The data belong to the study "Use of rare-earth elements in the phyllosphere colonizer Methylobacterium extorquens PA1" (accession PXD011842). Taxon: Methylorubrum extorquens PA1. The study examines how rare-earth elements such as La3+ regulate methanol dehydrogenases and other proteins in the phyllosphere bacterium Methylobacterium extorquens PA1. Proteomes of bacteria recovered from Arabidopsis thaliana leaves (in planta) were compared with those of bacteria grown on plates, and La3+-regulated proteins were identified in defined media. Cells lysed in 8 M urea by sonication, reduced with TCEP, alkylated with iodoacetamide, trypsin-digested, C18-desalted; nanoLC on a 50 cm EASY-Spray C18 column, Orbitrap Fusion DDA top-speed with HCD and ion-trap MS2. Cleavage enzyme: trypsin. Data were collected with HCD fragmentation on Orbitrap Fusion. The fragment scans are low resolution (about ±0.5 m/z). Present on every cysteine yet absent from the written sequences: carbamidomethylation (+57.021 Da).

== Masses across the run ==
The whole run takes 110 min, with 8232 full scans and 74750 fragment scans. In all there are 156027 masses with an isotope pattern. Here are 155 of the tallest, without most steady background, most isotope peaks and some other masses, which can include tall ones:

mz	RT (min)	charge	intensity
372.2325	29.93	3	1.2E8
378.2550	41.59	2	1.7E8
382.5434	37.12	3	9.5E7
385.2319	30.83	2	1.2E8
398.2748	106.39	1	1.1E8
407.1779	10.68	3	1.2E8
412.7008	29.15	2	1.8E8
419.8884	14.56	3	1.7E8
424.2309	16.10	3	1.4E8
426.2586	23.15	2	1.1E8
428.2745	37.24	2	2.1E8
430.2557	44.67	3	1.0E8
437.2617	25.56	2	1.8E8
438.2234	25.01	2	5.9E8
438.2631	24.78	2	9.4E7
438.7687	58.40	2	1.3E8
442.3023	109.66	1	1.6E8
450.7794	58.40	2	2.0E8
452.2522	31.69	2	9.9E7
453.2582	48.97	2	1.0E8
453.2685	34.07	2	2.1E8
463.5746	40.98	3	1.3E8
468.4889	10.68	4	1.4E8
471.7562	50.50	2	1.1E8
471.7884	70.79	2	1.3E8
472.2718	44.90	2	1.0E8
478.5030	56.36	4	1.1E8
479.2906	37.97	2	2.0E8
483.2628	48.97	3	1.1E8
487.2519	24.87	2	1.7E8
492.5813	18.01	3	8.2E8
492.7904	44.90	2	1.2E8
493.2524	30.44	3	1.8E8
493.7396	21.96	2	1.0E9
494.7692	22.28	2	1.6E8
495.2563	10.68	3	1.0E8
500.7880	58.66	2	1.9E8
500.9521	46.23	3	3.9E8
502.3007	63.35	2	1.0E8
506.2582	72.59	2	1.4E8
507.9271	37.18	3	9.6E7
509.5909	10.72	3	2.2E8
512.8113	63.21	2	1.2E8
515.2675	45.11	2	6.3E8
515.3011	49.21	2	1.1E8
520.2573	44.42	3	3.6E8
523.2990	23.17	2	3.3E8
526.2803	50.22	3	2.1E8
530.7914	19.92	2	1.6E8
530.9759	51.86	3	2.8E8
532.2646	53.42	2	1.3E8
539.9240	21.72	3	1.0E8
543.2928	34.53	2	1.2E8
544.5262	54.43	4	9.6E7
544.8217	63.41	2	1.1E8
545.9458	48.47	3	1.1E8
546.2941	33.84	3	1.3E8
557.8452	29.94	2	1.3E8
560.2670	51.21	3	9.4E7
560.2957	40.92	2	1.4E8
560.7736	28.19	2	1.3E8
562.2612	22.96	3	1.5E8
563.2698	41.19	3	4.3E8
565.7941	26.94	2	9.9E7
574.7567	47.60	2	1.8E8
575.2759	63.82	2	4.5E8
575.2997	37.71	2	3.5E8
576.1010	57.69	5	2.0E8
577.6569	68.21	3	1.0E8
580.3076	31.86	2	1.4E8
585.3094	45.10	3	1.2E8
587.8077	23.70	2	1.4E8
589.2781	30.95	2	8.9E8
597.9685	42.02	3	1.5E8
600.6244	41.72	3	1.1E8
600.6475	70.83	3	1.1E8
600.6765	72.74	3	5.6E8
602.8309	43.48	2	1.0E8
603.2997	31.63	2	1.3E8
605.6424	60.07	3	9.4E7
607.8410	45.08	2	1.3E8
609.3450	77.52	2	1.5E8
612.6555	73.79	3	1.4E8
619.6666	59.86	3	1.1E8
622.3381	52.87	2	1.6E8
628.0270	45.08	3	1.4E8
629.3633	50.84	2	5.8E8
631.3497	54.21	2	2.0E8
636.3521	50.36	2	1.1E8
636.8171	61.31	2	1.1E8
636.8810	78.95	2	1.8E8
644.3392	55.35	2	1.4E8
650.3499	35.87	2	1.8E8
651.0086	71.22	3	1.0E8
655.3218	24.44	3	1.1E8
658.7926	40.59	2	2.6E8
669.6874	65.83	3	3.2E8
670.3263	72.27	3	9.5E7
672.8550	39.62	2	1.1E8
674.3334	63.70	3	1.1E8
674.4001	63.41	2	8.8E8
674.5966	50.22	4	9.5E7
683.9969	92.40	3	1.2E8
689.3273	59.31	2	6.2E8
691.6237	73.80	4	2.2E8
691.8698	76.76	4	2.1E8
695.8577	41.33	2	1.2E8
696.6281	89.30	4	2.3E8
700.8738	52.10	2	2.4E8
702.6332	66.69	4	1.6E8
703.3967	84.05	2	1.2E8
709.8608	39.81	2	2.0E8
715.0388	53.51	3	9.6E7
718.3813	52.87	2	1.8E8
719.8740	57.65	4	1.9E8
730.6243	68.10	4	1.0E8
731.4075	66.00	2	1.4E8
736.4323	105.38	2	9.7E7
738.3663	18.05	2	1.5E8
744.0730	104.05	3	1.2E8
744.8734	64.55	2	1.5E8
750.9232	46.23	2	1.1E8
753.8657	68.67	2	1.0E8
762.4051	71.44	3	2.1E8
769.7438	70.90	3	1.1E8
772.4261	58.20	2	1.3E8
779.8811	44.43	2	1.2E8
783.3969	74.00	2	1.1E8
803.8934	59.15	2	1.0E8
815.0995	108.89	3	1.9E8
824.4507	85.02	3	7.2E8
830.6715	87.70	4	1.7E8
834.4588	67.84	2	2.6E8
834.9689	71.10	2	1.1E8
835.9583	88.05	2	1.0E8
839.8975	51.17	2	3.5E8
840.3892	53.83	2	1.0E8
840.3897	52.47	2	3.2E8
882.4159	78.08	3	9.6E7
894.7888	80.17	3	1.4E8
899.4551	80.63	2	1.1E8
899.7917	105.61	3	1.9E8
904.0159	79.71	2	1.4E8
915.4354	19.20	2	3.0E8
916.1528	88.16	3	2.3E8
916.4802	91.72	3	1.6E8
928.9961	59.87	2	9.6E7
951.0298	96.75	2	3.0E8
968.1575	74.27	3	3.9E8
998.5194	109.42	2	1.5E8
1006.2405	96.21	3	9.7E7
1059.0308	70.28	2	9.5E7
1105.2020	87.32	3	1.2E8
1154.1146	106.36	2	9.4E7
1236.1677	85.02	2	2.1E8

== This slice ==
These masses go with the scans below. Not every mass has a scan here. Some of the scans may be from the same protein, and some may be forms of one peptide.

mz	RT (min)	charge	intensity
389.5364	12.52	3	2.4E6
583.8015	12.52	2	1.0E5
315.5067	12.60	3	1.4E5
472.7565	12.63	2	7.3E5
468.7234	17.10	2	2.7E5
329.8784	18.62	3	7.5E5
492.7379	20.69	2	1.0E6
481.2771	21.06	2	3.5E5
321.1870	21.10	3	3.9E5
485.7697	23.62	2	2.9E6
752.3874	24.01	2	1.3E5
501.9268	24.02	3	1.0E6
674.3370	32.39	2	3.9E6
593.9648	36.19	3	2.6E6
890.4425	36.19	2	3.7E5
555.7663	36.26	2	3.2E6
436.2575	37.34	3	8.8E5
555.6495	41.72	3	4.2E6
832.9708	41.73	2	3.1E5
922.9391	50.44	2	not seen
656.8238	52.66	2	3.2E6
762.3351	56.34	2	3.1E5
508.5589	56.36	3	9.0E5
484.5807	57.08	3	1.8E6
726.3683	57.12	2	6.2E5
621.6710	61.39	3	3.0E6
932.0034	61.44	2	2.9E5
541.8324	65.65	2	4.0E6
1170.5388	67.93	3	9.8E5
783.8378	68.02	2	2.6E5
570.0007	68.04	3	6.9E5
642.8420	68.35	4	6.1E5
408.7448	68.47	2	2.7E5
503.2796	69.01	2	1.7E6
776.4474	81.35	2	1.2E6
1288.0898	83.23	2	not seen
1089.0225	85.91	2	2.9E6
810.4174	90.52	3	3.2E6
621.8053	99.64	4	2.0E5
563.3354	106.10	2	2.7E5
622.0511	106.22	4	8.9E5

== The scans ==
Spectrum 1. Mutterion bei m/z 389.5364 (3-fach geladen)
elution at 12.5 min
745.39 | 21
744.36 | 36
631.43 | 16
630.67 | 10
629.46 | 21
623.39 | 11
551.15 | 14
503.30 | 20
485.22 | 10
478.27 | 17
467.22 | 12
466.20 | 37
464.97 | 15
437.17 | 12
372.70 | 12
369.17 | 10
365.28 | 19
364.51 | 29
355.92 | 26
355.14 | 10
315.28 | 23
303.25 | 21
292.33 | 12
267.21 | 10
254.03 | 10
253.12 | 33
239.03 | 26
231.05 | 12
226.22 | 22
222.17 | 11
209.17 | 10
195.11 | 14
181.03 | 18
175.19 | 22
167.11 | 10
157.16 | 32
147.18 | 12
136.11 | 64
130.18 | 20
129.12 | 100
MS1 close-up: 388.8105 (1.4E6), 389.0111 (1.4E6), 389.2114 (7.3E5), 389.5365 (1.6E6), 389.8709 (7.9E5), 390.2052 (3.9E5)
Rank 1: THAIDYYKR - confident
From: Protease (pqqE, Q49145, Methylorubrum extorquens)
Fragment annotation: 136.11 imm Y, 157.16 y(1)-H2O, 175.19 y(1), 239.03 b(2), 303.25 y(2), 315.28 y(4)++, 372.70 y(5)++, 464.97 y(7)++, 466.20 y(3), 467.22 y(3) 13C, 629.46 y(4), 744.36 y(5), 745.39 y(5) 13C

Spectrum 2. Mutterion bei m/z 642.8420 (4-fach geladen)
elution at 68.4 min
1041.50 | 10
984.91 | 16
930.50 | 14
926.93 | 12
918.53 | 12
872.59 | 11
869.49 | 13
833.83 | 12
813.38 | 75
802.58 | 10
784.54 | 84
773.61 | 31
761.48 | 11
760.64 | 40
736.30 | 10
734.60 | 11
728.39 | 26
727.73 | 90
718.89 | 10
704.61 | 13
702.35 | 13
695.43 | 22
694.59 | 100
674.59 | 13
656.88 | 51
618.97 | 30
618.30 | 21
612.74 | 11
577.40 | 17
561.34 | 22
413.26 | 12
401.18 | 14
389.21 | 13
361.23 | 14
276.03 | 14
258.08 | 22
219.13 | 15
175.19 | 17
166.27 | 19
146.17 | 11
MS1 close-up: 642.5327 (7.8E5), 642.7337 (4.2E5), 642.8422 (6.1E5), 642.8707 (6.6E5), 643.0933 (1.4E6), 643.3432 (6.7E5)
Rank 1: MSGLVLDDAVVAPERDVVLEERR - confident
From: Protease (pqqE, Q49145, Methylorubrum extorquens)
Fragment annotation: 166.27 y(2)++, 175.19 y(1), 219.13 b(2), 258.08 b(3)-H2O, 276.03 b(3), 361.23 a(4), 389.21 b(4), 401.18 y(6)++, 656.88 y(17)+++, 694.59 y(18)+++, 702.35 y(5), 727.73 y(19)+++, 784.54 y(13)++, 813.38 y(22)+++ or b(8)-H2O, 833.83 y(14)++, 869.49 y(15)++, 926.93 y(16)++, 984.91 y(17)++, 1041.50 y(18)++

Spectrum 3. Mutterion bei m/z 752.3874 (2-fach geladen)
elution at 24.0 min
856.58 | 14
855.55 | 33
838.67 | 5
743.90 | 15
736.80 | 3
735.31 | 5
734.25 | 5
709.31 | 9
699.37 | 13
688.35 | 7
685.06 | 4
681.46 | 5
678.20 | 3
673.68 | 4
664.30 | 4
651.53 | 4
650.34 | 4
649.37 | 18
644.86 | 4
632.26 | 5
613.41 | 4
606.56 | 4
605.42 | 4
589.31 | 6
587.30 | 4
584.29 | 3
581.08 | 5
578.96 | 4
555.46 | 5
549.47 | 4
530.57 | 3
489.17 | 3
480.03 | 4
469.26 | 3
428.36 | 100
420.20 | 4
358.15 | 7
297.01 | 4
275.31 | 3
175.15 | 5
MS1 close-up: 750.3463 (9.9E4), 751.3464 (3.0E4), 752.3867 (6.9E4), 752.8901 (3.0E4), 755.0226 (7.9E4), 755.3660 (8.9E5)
Rank 1: YQQNDPGVLASRR - probable
From: Protease (pqqE, Q49145, Methylorubrum extorquens)
Fragment annotation: 175.15 y(1), 275.31 b(2)-NH3, 420.20 b(3), 428.36 y(8)++, 489.17 y(4), 584.29 y(5)-H2O, 632.26 b(5)-NH3, 649.37 b(5), 650.34 b(5) 13C, 855.55 y(8), 856.58 y(8) 13C

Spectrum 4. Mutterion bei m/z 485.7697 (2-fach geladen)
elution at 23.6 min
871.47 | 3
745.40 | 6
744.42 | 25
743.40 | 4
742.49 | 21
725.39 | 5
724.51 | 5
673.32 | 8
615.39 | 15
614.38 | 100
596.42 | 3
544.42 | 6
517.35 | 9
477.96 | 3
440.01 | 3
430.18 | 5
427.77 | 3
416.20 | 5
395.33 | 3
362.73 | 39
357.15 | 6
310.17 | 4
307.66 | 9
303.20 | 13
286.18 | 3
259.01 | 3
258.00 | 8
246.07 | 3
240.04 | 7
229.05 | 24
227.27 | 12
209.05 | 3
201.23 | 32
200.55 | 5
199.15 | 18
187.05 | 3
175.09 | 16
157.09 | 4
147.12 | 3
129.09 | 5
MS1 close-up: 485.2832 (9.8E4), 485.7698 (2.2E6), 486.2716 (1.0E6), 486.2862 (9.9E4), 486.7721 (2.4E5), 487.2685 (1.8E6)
Rank 1: VEQPTLQR - confident
From: Protease (pqqE, Q49145, Methylorubrum extorquens)
Fragment annotation: 157.09 y(1)-H2O, 175.09 y(1), 201.23 a(2), 229.05 b(2), 286.18 y(2)-NH3, 303.20 y(2), 307.66 y(5)++, 357.15 b(3), 362.73 y(6)-H2O++, 416.20 y(3), 517.35 y(4), 596.42 y(5)-H2O, 614.38 y(5), 615.39 y(5) 13C, 724.51 y(6)-H2O, 725.39 y(6)-NH3, 742.49 y(6), 743.40 y(6) 13C, 871.47 y(7)

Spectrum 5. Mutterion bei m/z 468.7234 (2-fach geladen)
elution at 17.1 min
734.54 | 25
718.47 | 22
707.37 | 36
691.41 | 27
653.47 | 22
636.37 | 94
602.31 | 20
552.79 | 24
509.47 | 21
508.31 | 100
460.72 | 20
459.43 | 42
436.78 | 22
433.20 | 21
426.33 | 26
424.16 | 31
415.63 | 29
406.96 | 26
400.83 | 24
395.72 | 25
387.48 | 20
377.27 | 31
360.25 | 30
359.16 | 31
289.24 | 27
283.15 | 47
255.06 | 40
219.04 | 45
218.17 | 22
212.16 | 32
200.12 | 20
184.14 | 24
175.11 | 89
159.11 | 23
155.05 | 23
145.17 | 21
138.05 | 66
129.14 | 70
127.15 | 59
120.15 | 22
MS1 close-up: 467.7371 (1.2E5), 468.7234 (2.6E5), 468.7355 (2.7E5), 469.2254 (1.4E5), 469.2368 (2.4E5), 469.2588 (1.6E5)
Rank 1: AGTAQMMAR - confident
From: Protease (pqqE, Q49145, Methylorubrum extorquens)
Fragment annotation: 129.14 b(2), 175.11 y(1), 212.16 b(3)-H2O, 359.16 y(3)-H2O, 377.27 y(3), 433.20 y(8)++, 459.43 precursor-H2O++, 508.31 y(4), 509.47 y(4) 13C, 636.37 y(5), 691.41 b(7), 707.37 y(6)

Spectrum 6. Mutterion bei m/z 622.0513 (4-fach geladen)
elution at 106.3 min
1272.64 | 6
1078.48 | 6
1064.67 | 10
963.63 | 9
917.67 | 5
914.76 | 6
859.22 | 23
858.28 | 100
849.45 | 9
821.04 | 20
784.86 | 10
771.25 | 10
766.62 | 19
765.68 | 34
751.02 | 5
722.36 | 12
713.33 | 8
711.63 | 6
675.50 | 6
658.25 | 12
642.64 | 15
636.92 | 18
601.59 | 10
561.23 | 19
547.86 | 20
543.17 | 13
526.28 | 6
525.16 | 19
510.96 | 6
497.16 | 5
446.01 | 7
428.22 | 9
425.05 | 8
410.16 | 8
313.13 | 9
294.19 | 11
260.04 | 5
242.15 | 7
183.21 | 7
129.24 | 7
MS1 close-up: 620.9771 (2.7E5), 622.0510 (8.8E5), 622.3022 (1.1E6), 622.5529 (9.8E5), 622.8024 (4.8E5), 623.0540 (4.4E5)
Rank 1: N(deam)GSADDPIGQSGIAHFLEHLMFK - confident
From: Protease (pqqE, Q49145, Methylorubrum extorquens)
Fragment annotation: 129.24 y(1)-H2O, 242.15 b(3)-H2O, 260.04 b(3), 294.19 y(2), 313.13 b(4)-H2O, 425.05 y(3), 428.22 b(5)-H2O, 446.01 b(5), 510.96 y(13)+++, 543.17 b(6)-H2O, 561.23 b(6), 601.59 y(9)++, 642.64 y(17)+++ or b(14)++, 658.25 b(7), 675.50 y(5), 711.63 b(15)++, 722.36 y(12)++, 765.68 y(13)++, 771.25 b(8), 784.86 b(16)++, 858.28 y(15)++, 914.76 y(16)++, 917.67 y(7), 1064.67 y(8), 1078.48 y(19)++, 1272.64 y(10)

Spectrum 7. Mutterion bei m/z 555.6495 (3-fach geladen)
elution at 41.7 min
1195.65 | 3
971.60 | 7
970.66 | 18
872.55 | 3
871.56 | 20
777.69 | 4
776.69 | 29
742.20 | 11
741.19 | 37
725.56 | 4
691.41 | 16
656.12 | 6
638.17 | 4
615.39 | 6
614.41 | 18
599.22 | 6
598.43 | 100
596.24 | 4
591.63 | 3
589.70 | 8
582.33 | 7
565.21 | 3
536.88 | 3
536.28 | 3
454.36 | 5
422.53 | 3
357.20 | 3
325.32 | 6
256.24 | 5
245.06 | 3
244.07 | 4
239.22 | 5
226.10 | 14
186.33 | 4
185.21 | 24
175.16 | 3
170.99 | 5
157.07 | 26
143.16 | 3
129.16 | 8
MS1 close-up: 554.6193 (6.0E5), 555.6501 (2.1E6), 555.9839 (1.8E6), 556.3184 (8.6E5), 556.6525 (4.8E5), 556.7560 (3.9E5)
Compared with scan 4, this peptide measures about 694.40 Da heavier. The peaks in common include that scan's y(1), y(5) and y(7).
Rank 1: IAVADPKVEQPTLQR - confident
From: Protease (pqqE, Q49145, Methylorubrum extorquens)
Fragment annotation: 157.07 a(2) or y(1)-H2O, 175.16 y(1), 185.21 b(2), 256.24 a(3), 598.43 y(10)++, 614.41 y(5), 615.39 y(5) 13C, 656.12 y(11)++, 691.41 y(12)++, 741.19 y(13)++, 776.69 y(14)++, 871.56 y(7), 872.55 y(7) 13C, 970.66 y(8), 971.60 y(8) 13C, 1195.65 y(10)

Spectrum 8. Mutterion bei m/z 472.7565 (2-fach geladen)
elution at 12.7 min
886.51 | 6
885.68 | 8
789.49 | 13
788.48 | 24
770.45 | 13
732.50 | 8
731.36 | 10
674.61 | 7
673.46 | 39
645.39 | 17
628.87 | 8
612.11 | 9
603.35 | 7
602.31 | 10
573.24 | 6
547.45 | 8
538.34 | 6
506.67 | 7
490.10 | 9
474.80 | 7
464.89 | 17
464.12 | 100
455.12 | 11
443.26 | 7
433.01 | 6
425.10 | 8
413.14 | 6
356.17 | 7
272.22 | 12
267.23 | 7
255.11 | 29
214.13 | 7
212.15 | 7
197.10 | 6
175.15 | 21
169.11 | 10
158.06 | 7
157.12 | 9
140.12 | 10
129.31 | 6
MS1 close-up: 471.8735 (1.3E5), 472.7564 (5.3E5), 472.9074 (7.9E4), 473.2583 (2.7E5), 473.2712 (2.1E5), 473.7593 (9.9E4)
Rank 1: RGPSGFAPR - confident
From: Ribosomal large subunit pseudouridine synthase D (TK0001_0061, A0A2N9AH22, Methylorubrum extorquens)
Fragment annotation: 129.31 a(1), 157.12 y(1)-H2O, 175.15 y(1), 197.10 b(2)-NH3, 214.13 b(2), 255.11 y(2)-NH3, 272.22 y(2), 455.12 b(5), 464.12 precursor-H2O++, 490.10 y(4), 547.45 y(5), 602.31 b(6), 645.39 a(7), 673.46 b(7), 674.61 b(7) 13C, 731.36 y(7), 770.45 b(8), 788.48 y(8), 789.49 y(8) 13C

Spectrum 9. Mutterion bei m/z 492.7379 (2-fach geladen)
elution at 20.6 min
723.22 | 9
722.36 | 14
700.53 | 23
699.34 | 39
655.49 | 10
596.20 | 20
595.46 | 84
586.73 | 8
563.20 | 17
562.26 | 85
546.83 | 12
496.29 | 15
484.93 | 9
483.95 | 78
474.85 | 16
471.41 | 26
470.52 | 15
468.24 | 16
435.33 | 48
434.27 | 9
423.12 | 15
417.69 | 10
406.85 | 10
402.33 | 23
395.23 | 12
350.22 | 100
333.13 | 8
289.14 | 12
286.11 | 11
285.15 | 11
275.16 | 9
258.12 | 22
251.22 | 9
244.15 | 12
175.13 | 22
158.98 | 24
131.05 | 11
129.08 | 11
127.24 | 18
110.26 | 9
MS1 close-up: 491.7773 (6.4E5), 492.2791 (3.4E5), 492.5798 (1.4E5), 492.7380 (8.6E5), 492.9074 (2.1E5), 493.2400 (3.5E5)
Rank 1: unidentified

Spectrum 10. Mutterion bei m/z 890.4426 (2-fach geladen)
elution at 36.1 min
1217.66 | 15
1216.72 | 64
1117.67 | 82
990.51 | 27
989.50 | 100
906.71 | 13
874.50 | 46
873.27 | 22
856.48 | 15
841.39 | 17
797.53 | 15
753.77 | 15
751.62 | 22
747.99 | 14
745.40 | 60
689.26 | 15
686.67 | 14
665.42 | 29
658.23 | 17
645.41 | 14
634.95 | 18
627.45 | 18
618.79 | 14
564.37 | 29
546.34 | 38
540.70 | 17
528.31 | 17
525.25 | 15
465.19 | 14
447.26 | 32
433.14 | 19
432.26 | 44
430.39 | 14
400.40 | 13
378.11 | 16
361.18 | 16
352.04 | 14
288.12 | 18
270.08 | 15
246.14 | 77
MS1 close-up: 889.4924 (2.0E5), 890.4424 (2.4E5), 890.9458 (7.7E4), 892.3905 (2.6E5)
Rank 1: VSTYLVKDEPTDADAR - confident
From: Ribosomal large subunit pseudouridine synthase D (TK0001_0061, A0A2N9AH22, Methylorubrum extorquens)
Fragment annotation: 246.14 y(2), 270.08 b(3)-H2O, 288.12 b(3), 361.18 y(3), 432.26 y(4), 546.34 b(5)-H2O, 564.37 b(5), 645.41 b(6)-H2O, 665.42 y(12)++, 745.40 y(7), 797.53 y(14)++, 856.48 y(8)-H2O, 874.50 y(8), 906.71 b(8), 989.50 y(9), 990.51 y(9) 13C, 1117.67 y(10), 1216.72 y(11), 1217.66 y(11) 13C

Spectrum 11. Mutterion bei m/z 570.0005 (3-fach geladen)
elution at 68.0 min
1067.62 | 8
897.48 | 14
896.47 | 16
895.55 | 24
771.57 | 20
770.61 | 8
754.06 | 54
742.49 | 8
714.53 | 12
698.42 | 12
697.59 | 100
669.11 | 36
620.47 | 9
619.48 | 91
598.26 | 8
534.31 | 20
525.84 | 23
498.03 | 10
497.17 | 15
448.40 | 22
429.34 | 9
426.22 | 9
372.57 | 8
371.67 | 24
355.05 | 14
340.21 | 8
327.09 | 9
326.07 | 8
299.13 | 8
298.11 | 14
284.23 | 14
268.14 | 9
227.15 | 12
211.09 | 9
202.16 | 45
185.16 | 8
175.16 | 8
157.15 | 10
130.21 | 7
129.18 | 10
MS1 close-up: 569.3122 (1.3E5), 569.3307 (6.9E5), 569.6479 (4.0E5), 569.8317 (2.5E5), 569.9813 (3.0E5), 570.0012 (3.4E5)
Rank 1: SNLGVGLPIDIAVQRR - confident
From: Peptidase (KEC54_12535, A0AAX3WL39, Methylorubrum extorquens)
Fragment annotation: 157.15 y(1)-H2O, 175.16 y(1), 185.16 b(2)-NH3, 202.16 b(2), 298.11 b(3)-NH3, 371.67 y(6)++, 426.22 b(9)++, 429.34 y(7)++, 534.31 y(9)++, 619.48 y(11)++, 669.11 y(12)++, 697.59 y(13)++, 742.49 y(6), 754.06 y(14)++, 1067.62 y(9)

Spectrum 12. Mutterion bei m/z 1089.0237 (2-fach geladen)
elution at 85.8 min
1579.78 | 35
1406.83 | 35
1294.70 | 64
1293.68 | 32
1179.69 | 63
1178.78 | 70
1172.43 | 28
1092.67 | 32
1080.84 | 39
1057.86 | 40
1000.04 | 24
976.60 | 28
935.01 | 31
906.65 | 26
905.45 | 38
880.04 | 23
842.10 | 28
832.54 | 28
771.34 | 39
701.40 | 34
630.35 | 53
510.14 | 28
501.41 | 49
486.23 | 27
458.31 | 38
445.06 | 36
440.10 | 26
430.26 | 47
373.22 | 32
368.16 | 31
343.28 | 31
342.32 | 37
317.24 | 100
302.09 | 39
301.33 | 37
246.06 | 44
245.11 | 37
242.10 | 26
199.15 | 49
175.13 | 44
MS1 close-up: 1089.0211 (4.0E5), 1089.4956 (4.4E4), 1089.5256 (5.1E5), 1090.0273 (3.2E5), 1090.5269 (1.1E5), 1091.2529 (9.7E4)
Rank 1: LLDEGAGDLDSDAFQEALAAR - confident
From: Protease (pqqE, Q49145, Methylorubrum extorquens)
Fragment annotation: 175.13 y(1), 199.15 a(2), 246.06 y(2), 317.24 y(3), 342.32 b(3), 430.26 y(4), 501.41 y(5), 510.14 b(5)-H2O, 630.35 y(6), 771.34 b(8), 905.45 y(8), 906.65 y(8) 13C, 976.60 y(9), 1178.78 y(11), 1179.69 y(11) 13C, 1293.68 y(12), 1406.83 y(13)

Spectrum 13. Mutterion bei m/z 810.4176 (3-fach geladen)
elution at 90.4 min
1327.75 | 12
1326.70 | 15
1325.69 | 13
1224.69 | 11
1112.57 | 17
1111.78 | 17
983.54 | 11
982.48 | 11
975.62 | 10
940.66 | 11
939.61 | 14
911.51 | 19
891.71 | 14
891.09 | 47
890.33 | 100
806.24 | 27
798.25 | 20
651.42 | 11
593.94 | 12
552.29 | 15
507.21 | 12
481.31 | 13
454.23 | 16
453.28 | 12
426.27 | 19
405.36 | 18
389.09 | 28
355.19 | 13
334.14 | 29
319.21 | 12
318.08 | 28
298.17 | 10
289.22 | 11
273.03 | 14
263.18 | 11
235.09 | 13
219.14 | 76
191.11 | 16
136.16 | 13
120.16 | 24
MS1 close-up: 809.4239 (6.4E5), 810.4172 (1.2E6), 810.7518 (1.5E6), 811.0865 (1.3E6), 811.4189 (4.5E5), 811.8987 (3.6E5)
Rank 1: FAVYAVPAEGVTLEALEEHIDR - confident
From: Protease (pqqE, Q49145, Methylorubrum extorquens)
Fragment annotation: 120.16 imm F, 136.16 imm Y, 191.11 a(2), 219.14 b(2), 318.08 b(3), 453.28 a(4), 481.31 b(4), 552.29 b(5), 593.94 y(16)+++, 651.42 b(6), 798.25 y(6), 806.24 y(14)++, 890.33 y(16)++, 911.51 y(7), 939.61 y(17)++, 982.48 y(8), 1224.69 y(10), 1325.69 y(11)

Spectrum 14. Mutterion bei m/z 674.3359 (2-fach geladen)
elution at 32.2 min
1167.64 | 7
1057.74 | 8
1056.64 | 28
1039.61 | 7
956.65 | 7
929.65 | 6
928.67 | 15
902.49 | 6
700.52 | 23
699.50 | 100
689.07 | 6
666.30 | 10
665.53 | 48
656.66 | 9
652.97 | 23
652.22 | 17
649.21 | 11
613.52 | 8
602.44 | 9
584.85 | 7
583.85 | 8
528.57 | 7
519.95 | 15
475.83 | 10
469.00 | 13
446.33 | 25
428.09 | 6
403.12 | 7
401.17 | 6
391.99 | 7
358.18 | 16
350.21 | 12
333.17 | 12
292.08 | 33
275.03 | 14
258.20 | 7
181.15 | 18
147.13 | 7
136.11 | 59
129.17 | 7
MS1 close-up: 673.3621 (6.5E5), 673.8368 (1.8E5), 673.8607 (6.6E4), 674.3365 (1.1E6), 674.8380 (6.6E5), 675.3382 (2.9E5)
Relative to scan 3, this peptide measures about 156.10 Da lighter. Shared peaks include that scan's b(5). Shifted by that mass, divided by the ion's charge: that scan's y(4) to 333.17 (y(3) here), y(8) to 699.50 (y(7) here), y(8)++ to 350.21 (y(7)++ here).
Rank 1: YQQNDPGVLASR - confident
From: Protease (pqqE, Q49145, Methylorubrum extorquens)
Fragment annotation: 275.03 b(2)-NH3, 292.08 b(2), 333.17 y(3), 350.21 y(7)++, 403.12 b(3)-NH3, 446.33 y(4), 519.95 y(10)-H2O++, 583.85 y(11)-H2O++, 602.44 y(6), 649.21 b(5), 665.53 precursor-H2O++, 699.50 y(7), 700.52 y(7) 13C, 902.49 b(8), 928.67 y(9), 929.65 y(9) 13C, 1039.61 y(10)-NH3, 1056.64 y(10), 1057.74 y(10) 13C, 1167.64 y(11)-NH3

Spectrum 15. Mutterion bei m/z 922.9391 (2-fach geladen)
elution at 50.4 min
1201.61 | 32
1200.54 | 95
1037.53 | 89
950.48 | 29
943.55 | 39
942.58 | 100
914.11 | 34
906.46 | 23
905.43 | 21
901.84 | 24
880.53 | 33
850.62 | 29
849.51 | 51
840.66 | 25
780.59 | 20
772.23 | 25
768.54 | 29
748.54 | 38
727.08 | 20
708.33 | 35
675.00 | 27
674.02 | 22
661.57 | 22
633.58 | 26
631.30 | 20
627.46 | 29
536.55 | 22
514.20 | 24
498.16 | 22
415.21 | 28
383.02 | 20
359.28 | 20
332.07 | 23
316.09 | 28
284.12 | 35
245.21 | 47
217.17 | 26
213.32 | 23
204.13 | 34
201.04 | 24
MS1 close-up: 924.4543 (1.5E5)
Rank 1: LMAETVYSSDSQSSLAR - confident
From: Protease (pqqE, Q49145, Methylorubrum extorquens)
Fragment annotation: 217.17 a(2), 245.21 b(2), 316.09 b(3), 359.28 y(3), 627.46 b(6)-H2O, 661.57 y(6), 748.54 y(7), 914.11 precursor-H2O++, 950.48 y(9), 1037.53 y(10), 1200.54 y(11), 1201.61 y(11) 13C

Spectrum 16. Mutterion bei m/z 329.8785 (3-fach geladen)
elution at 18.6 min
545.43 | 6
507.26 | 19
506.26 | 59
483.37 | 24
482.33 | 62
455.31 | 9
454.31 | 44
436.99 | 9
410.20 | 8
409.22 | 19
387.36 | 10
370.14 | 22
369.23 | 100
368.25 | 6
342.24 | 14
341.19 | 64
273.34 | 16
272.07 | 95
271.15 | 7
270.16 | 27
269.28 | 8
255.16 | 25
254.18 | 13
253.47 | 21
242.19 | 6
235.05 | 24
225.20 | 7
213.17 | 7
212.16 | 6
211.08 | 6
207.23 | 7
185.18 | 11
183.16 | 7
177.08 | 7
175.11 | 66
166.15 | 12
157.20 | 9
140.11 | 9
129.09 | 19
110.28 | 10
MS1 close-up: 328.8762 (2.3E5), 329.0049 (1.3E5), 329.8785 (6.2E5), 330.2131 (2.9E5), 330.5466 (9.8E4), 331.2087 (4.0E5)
Rank 1: RIVIPHPR - confident
From: Ribosomal large subunit pseudouridine synthase D (TK0001_0061, A0A2N9AH22, Methylorubrum extorquens)
Fragment annotation: 129.09 a(1), 175.11 y(1), 185.18 b(3)++, 255.16 y(2)-NH3, 270.16 b(2), 272.07 y(2), 341.19 a(3), 369.23 b(3), 370.14 b(3) 13C, 409.22 y(3), 482.33 b(4), 483.37 b(4) 13C, 506.26 y(4), 507.26 y(4) 13C

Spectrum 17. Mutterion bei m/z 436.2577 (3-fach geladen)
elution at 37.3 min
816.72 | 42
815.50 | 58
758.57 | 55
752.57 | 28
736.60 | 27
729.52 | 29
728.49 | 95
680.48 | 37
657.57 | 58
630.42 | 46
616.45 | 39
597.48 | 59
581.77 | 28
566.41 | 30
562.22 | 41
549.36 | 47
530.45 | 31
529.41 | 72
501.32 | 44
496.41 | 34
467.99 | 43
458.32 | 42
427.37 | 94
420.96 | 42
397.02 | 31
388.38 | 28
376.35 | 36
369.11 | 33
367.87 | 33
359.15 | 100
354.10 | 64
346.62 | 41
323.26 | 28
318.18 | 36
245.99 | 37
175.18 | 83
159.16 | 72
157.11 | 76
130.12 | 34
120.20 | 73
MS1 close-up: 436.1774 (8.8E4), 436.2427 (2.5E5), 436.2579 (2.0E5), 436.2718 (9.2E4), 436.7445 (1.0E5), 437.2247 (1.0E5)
Rank 1: LAIGHSAGAAVLAR - confident
From: Putative alpha/beta hydrolase, putative magnesium chelatase accessory protein (TK0001_2751, A0A2N9APW4, Methylorubrum extorquens)
Fragment annotation: 157.11 y(1)-H2O or a(2), 175.18 y(1), 354.10 b(8)++, 359.15 y(3), 458.32 y(4), 529.41 y(5), 530.45 y(5) 13C, 562.22 y(12)++, 597.48 y(13)++, 657.57 y(7), 728.49 y(8), 729.52 y(8) 13C, 815.50 y(9)

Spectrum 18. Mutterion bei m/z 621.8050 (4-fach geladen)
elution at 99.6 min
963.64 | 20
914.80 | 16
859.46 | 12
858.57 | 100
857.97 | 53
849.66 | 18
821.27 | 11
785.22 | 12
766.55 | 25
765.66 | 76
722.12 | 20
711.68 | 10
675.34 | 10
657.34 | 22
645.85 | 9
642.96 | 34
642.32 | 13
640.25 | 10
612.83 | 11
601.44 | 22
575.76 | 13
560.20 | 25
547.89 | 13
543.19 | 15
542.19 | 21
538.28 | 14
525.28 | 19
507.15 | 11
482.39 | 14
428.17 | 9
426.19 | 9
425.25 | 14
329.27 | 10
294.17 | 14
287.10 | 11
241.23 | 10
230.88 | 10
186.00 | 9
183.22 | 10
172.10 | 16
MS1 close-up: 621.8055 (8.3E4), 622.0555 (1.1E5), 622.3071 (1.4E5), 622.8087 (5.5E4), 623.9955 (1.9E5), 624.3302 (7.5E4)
Relative to scan 6, this peptide measures about 0.99 Da lighter. Shared peaks include scan 6's y(2), y(3), y(5), y(9)++, y(12)++, y(13)++, y(15)++ and y(16)++.
Rank 1: NGSADDPIGQSGIAHFLEHLMFK - confident
From: Protease (pqqE, Q49145, Methylorubrum extorquens)
Fragment annotation: 172.10 b(2), 294.17 y(2), 425.25 y(3), 428.17 b(5)-NH3, 538.28 y(4), 542.19 b(6)-H2O, 560.20 b(6), 601.44 y(9)++, 640.25 b(7)-NH3, 642.32 b(14)++ or y(17)+++, 657.34 b(7) or y(5)-H2O, 675.34 y(5), 722.12 y(12)++, 765.66 y(13)++, 857.97 y(15)++, 914.80 y(16)++

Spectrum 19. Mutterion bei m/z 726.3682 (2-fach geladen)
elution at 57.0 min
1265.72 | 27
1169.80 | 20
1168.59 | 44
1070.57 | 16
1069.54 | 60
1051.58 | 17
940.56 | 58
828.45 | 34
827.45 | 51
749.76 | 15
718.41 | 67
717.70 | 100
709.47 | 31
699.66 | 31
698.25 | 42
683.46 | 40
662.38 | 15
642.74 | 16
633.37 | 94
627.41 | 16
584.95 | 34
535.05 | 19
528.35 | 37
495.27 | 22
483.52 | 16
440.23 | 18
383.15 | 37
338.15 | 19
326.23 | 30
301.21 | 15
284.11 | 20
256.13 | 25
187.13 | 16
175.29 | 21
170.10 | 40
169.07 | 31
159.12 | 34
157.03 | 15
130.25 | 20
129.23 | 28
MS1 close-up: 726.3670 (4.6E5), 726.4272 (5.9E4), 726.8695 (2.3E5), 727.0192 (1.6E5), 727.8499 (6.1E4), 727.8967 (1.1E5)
Rank 1: WPVEIEAVTHDR - confident
From: Protease (pqqE, Q49145, Methylorubrum extorquens)
Fragment annotation: 157.03 y(1)-H2O, 175.29 y(1), 256.13 a(2), 284.11 b(2), 383.15 b(3), 495.27 b(4)-NH3, 528.35 y(4), 584.95 y(10)++, 627.41 y(5), 633.37 y(11)++, 698.25 y(6), 717.70 precursor-H2O++, 827.45 y(7), 828.45 y(7) 13C, 940.56 y(8), 1051.58 y(9)-H2O, 1069.54 y(9), 1070.57 y(9) 13C, 1168.59 y(10), 1265.72 y(11)

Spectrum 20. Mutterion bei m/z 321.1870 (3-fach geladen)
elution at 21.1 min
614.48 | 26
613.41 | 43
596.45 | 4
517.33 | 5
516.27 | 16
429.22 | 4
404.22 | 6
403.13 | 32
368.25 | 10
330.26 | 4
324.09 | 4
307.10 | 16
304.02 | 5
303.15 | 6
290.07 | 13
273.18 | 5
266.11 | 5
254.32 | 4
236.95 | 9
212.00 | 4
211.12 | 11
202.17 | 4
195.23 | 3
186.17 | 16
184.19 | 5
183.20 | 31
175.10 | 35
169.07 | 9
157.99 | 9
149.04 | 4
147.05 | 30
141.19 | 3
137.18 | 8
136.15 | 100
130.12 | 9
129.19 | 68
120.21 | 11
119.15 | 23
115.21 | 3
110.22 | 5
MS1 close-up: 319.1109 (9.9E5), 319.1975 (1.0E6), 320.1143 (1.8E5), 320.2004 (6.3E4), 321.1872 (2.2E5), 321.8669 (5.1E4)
Rank 1: YGKPILDR - probable
From: Peptidase (KEC54_12535, A0AAX3WL39, Methylorubrum extorquens)
Fragment annotation: 136.15 imm Y, 157.99 y(1)-NH3, 175.10 y(1), 202.17 y(3)++, 273.18 y(2)-NH3, 290.07 y(2), 307.10 y(5)++, 403.13 y(3), 404.22 y(3) 13C, 429.22 b(4)-NH3, 516.27 y(4), 517.33 y(4) 13C, 613.41 y(5)

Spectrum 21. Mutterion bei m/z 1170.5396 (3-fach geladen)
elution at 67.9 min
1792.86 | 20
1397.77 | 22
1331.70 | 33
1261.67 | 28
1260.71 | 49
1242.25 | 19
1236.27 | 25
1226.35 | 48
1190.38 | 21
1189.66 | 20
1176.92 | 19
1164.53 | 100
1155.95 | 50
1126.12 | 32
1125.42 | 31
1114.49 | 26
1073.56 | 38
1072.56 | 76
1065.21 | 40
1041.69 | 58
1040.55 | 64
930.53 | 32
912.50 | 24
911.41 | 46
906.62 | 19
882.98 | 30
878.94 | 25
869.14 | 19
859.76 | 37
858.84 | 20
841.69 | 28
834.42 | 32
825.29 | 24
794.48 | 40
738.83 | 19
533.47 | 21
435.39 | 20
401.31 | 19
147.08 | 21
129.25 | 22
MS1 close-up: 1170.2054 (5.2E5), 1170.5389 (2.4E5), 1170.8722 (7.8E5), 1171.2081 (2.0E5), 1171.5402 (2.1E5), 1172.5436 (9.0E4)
Rank 1: no peptide assigned

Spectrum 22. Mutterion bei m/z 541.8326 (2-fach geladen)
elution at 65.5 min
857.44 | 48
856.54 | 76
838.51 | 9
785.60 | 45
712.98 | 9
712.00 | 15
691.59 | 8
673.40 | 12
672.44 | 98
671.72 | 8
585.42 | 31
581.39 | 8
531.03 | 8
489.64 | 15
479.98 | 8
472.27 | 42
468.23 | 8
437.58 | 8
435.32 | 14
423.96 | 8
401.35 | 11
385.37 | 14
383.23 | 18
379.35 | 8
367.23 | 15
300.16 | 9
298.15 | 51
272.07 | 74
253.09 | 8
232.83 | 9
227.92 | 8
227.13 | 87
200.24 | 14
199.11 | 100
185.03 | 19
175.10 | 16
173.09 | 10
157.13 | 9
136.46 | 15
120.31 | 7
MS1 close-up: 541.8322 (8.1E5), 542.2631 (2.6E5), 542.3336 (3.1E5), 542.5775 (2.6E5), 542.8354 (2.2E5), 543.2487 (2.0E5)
Rank 1: LLALSLAEPR - confident
From: Protease (pqqE, Q49145, Methylorubrum extorquens)
Fragment annotation: 157.13 y(1)-H2O, 175.10 y(1), 199.11 a(2), 227.13 b(2), 272.07 y(2), 298.15 b(3), 383.23 a(4) or y(3)-H2O, 401.35 y(3), 472.27 y(4), 585.42 y(5), 672.44 y(6), 673.40 y(6) 13C, 785.60 y(7), 838.51 y(8)-H2O, 856.54 y(8), 857.44 y(8) 13C

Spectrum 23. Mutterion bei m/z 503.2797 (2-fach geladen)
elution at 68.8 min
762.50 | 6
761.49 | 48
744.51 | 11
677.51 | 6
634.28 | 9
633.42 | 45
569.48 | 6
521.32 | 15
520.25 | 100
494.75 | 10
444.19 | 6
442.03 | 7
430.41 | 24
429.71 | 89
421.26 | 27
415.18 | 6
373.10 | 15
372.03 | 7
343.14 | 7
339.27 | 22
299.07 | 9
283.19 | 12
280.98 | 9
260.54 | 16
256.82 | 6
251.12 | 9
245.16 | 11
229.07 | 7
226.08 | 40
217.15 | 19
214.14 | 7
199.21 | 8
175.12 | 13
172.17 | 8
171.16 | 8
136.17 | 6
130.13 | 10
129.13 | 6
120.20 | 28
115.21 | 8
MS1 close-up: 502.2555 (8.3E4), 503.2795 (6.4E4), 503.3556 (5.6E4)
Rank 1: FPQLPFTR - confident
From: Ribosomal large subunit pseudouridine synthase D (TK0001_0061, A0A2N9AH22, Methylorubrum extorquens)
Fragment annotation: 175.12 y(1), 217.15 a(2), 245.16 b(2), 373.10 b(3), 429.71 y(7)++, 520.25 y(4), 521.32 y(4) 13C, 633.42 y(5), 634.28 y(5) 13C, 744.51 y(6)-NH3, 761.49 y(6), 762.50 y(6) 13C

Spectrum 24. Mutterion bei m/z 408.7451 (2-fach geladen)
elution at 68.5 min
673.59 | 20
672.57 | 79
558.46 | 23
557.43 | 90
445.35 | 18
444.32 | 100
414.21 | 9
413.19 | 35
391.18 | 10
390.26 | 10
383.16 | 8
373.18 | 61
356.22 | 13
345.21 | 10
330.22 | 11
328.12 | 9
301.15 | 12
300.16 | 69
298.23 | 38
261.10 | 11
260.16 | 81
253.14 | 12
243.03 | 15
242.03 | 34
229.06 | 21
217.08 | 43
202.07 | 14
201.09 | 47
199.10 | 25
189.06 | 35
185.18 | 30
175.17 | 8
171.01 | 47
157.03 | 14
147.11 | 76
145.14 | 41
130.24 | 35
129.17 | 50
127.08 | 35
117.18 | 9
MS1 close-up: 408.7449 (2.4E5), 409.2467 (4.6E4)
Rank 1: KDEALLK - probable
From: Major capsid protein (TK0001_0211, A0A2N9AHI2, Methylorubrum extorquens)
Fragment annotation: 129.17 y(1)-H2O, 147.11 y(1), 260.16 y(2), 345.21 a(3), 356.22 b(3)-NH3 or y(3)-NH3, 373.18 b(3), 444.32 y(4), 445.35 y(4) 13C, 557.43 b(5), 558.46 b(5) 13C

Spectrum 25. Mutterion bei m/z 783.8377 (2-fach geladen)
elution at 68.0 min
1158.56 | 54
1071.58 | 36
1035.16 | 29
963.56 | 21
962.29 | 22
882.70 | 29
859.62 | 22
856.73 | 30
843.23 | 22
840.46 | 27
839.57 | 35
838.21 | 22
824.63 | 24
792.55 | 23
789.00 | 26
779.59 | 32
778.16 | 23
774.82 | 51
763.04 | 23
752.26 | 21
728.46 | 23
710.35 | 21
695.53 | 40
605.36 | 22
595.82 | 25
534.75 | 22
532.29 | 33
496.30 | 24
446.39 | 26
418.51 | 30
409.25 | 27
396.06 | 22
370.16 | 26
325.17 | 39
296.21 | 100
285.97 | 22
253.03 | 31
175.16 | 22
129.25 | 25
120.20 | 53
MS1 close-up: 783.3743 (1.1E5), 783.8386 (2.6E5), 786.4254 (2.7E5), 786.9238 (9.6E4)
Rank 1: (carb)-DHLSTMMAFEADR - likely
From: Protease (pqqE, Q49145, Methylorubrum extorquens), if the peptide is right
Fragment annotation: 120.20 imm F, 175.16 y(1), 296.21 b(2), 409.25 b(3), 496.30 b(4), 710.35 b(6)-H2O, 728.46 b(6), 774.82 precursor-H2O++, 839.57 y(7), 1071.58 y(9), 1158.56 y(10)

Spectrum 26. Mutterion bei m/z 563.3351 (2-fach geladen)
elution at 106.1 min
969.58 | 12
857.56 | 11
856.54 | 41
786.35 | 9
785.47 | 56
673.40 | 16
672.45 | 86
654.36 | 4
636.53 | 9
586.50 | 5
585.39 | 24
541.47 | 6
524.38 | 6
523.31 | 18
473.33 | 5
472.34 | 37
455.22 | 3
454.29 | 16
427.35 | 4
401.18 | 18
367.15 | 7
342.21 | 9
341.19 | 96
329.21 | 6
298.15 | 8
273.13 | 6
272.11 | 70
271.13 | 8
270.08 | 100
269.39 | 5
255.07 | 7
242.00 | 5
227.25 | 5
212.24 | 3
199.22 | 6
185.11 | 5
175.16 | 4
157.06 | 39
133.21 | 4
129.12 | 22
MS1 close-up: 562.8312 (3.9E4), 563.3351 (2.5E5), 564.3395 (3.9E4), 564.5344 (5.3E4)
Relative to scan 22, the neutral mass is about 43.01 Da heavier. The peaks in common include scan 22's y(1), y(2), y(3), y(4), y(5), y(6), y(7) and y(8). Shifted by that mass: scan 22's b(2) to 270.08, b(3) to 341.19.
Rank 1: (carb)-LLALSLAEPR - probable
From: Protease (pqqE, Q49145, Methylorubrum extorquens)
Fragment annotation: 129.12 a(1), 157.06 b(1), 175.16 y(1), 255.07 y(2)-NH3, 270.08 b(2), 272.11 y(2), 341.19 b(3), 401.18 y(3), 454.29 b(4), 472.34 y(4), 473.33 y(4) 13C, 523.31 b(5)-H2O, 524.38 b(5)-H2O 13C, 541.47 b(5), 585.39 y(5), 586.50 y(5) 13C, 636.53 b(6)-H2O, 672.45 y(6), 673.40 y(6) 13C, 785.47 y(7), 786.35 y(7) 13C, 856.54 y(8), 857.56 y(8) 13C, 969.58 y(9)

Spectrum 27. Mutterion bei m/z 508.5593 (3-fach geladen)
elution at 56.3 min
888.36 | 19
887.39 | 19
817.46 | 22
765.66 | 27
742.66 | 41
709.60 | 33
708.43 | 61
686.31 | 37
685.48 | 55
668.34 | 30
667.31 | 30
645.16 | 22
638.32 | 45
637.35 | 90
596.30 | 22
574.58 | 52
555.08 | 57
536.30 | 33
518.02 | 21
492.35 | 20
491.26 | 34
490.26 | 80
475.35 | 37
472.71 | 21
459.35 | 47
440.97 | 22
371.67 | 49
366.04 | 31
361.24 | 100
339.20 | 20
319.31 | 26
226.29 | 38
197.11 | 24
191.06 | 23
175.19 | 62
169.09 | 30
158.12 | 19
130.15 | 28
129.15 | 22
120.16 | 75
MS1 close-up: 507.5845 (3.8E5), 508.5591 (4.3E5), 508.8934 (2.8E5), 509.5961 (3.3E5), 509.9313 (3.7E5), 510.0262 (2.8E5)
Rank 1: DHLSTMMAFEADR - confident
From: Protease (pqqE, Q49145, Methylorubrum extorquens)
Fragment annotation: 120.16 imm F, 158.12 y(1)-NH3, 175.19 y(1), 319.31 y(5)++, 361.24 y(3), 490.26 y(4), 491.26 y(4) 13C, 518.02 b(9)++, 536.30 y(9)++ or b(5)-H2O, 637.35 y(5), 638.32 y(5) 13C, 685.48 b(6), 708.43 y(6), 709.60 y(6) 13C, 887.39 b(8)

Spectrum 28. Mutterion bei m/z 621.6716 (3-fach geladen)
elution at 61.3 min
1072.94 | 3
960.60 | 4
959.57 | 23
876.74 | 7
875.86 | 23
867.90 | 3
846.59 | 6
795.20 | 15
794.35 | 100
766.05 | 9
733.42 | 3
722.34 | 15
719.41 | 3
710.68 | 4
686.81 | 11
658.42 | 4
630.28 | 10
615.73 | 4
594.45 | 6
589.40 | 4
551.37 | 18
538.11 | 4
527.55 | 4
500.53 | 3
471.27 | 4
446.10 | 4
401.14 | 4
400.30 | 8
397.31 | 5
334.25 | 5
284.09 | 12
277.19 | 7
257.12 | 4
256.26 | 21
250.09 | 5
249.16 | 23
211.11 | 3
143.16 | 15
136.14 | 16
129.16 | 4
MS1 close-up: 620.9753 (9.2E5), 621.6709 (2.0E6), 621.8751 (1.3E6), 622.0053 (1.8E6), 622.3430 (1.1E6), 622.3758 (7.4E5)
Rank 1: IYGSALAIGETVEEVRR - confident
From: Protease (pqqE, Q49145, Methylorubrum extorquens)
Fragment annotation: 136.14 imm Y, 249.16 a(2), 277.19 b(2), 334.25 b(3), 538.11 y(9)++, 594.45 y(10)++, 630.28 y(11)++, 658.42 b(7)-H2O, 686.81 y(12)++, 722.34 y(13)++, 794.35 y(15)++, 846.59 b(9), 875.86 y(16)++

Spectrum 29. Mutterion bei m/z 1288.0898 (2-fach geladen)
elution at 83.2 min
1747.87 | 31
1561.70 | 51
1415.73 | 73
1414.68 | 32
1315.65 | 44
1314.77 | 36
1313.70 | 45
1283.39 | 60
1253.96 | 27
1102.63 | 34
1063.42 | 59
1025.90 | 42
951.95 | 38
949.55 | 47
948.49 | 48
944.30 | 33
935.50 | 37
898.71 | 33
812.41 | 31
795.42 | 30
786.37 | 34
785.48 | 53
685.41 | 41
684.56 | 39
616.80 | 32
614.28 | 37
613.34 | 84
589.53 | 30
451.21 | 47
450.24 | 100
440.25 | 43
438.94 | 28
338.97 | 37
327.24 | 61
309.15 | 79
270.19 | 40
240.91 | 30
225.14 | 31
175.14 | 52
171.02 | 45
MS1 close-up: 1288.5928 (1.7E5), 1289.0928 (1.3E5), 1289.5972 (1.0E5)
Rank 1: AVSSLGGQENAFTSYDYTAYFQR - confident
From: Protease (pqqE, Q49145, Methylorubrum extorquens)
Fragment annotation: 171.02 b(2), 175.14 y(1), 327.24 b(4)-H2O, 440.25 b(5)-H2O, 450.24 y(3), 613.34 y(4), 614.28 y(4) 13C, 684.56 y(5), 785.48 y(6), 786.37 y(6) 13C, 812.41 b(9)-NH3, 948.49 y(7), 1063.42 y(8), 1313.70 y(10), 1314.77 y(10) 13C, 1414.68 y(11), 1561.70 y(12)

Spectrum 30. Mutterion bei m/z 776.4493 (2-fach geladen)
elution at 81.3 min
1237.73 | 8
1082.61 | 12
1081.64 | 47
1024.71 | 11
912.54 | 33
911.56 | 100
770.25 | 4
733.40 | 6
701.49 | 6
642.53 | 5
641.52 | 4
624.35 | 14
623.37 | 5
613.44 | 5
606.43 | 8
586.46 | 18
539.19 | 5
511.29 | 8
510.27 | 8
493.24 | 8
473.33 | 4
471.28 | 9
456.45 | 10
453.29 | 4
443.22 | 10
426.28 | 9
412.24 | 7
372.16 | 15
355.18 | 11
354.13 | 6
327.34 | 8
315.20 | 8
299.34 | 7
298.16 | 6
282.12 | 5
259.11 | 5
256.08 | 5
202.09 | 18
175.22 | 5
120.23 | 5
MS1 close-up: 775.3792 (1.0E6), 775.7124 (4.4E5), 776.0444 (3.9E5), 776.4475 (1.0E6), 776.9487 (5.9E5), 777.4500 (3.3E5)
Relative to scan 11, this peptide measures about 156.10 Da lighter. Recurring here: scan 11's b(2) and y(1). Moved by the same mass, divided by the ion's charge: scan 11's y(6) to 586.46 (y(5) here), y(9) to 911.56 (y(8) here), y(9)++ to 456.45 (y(8)++ here).
Rank 1: SNLGVGLPIDIAVQR - confident
From: Peptidase (KEC54_12535, A0AAX3WL39, Methylorubrum extorquens)
Fragment annotation: 175.22 y(1), 202.09 b(2), 298.16 b(3)-NH3, 315.20 b(3), 354.13 b(4)-H2O, 355.18 b(4)-NH3, 372.16 b(4), 443.22 a(5), 453.29 b(5)-H2O, 456.45 y(8)++, 471.28 b(5), 473.33 y(4), 510.27 b(6)-H2O, 511.29 b(6)-NH3, 586.46 y(5), 613.44 a(7), 623.37 b(7)-H2O, 624.35 b(7)-NH3, 641.52 b(7), 701.49 y(6), 911.56 y(8), 912.54 y(8) 13C, 1024.71 y(9), 1081.64 y(10), 1082.61 y(10) 13C, 1237.73 y(12)

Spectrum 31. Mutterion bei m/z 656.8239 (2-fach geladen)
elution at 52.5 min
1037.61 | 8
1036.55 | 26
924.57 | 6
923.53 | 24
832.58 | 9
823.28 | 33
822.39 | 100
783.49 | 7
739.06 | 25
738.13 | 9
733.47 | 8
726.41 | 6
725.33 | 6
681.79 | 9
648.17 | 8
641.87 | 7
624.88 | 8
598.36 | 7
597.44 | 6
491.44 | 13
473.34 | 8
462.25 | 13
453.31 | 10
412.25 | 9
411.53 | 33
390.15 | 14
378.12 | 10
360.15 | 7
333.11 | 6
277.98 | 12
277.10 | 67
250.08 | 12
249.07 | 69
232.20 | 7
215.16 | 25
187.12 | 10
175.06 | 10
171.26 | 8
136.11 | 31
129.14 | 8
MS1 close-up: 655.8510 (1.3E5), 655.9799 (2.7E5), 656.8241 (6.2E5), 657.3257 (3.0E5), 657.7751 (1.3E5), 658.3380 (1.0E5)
Rank 1: LYLTPSCMTAR - confident
From: Protease (pqqE, Q49145, Methylorubrum extorquens)
Fragment annotation: 136.11 imm Y, 175.06 y(1), 249.07 a(2), 277.10 b(2), 390.15 b(3), 411.53 y(7)++, 453.31 y(8)-H2O++, 462.25 y(8)++, 473.34 b(4)-H2O, 491.44 b(4), 648.17 precursor-H2O++, 725.33 y(6), 822.39 y(7), 823.28 y(7) 13C, 923.53 y(8), 924.57 y(8) 13C, 1036.55 y(9), 1037.61 y(9) 13C

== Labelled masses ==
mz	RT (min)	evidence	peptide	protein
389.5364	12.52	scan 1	THAIDYYKR	pqqE
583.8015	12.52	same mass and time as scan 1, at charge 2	THAIDYYKR	pqqE
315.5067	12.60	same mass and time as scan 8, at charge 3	RGPSGFAPR	Ribosomal large subunit pseudouridine synthase D (A0A2N9AH22)
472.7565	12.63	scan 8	RGPSGFAPR	Ribosomal large subunit pseudouridine synthase D (A0A2N9AH22)
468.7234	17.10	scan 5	AGTAQMMAR	pqqE
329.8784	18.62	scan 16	RIVIPHPR	Ribosomal large subunit pseudouridine synthase D (A0A2N9AH22)
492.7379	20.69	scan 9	unknown	-
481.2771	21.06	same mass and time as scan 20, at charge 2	YGKPILDR	Peptidase (A0AAX3WL39)
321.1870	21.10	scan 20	YGKPILDR	Peptidase (A0AAX3WL39)
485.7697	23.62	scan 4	VEQPTLQR	pqqE
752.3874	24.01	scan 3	YQQNDPGVLASRR	pqqE
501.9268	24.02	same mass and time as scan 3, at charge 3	YQQNDPGVLASRR	pqqE
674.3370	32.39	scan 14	YQQNDPGVLASR	pqqE
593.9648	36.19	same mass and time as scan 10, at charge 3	VSTYLVKDEPTDADAR	Ribosomal large subunit pseudouridine synthase D (A0A2N9AH22)
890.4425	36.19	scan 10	VSTYLVKDEPTDADAR	Ribosomal large subunit pseudouridine synthase D (A0A2N9AH22)
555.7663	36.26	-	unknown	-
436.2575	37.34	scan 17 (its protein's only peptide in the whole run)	LAIGHSAGAAVLAR	Putative alpha/beta hydrolase, putative magnesium chelatase accessory protein (A0A2N9APW4) (rests on one peptide)
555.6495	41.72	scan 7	IAVADPKVEQPTLQR	pqqE
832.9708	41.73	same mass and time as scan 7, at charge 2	IAVADPKVEQPTLQR	pqqE
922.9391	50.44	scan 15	LMAETVYSSDSQSSLAR	pqqE
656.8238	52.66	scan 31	LYLTPSCMTAR	pqqE
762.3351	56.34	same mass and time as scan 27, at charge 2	DHLSTMMAFEADR	pqqE
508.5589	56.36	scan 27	DHLSTMMAFEADR	pqqE
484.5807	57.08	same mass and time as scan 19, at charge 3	WPVEIEAVTHDR	pqqE
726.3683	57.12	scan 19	WPVEIEAVTHDR	pqqE
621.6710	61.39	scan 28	IYGSALAIGETVEEVRR	pqqE
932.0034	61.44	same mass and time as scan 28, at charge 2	IYGSALAIGETVEEVRR	pqqE
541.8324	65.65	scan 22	LLALSLAEPR	pqqE
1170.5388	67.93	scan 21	unknown	-
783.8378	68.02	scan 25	(carb)-DHLSTMMAFEADR (uncertain)	pqqE, if the peptide is right
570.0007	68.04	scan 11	SNLGVGLPIDIAVQRR	Peptidase (A0AAX3WL39)
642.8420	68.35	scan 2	MSGLVLDDAVVAPERDVVLEERR	pqqE
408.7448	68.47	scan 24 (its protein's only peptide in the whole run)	KDEALLK	Major capsid protein (A0A2N9AHI2) (rests on one peptide)
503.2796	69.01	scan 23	FPQLPFTR	Ribosomal large subunit pseudouridine synthase D (A0A2N9AH22)
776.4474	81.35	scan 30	SNLGVGLPIDIAVQR	Peptidase (A0AAX3WL39)
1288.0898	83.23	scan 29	AVSSLGGQENAFTSYDYTAYFQR	pqqE
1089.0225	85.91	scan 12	LLDEGAGDLDSDAFQEALAAR	pqqE
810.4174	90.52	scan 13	FAVYAVPAEGVTLEALEEHIDR	pqqE
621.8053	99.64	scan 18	NGSADDPIGQSGIAHFLEHLMFK	pqqE
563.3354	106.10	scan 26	(carb)-LLALSLAEPR	pqqE
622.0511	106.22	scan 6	N(deam)GSADDPIGQSGIAHFLEHLMFK	pqqE

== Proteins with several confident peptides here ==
- Scans 1, 2, 3, 4, 5, 6, 7, 12, 13, 14, 15, 18, 19, 22, 26, 27, 28, 29 and 31: 17 peptides of Protease (pqqE, Q49145, Methylorubrum extorquens). These scans cover residues 101-123, 136-158, 162-197, 239-247, 301-326, 376-397, 418-463, 574-603, 633-642 and 661-673 of its 709 residues. Scan 25 may belong here too.
- Scans 8, 10, 16 and 23: 4 peptides of Ribosomal large subunit pseudouridine synthase D (TK0001_0061, A0A2N9AH22, Methylorubrum extorquens). These scans cover residues 14-22, 162-169, 326-341 and 423-430 of its 468 residues.
- Scans 11, 20 and 30: 3 peptides of Peptidase (KEC54_12535, A0AAX3WL39, Methylorubrum extorquens). These scans cover residues 156-163 and 188-203 of its 248 residues.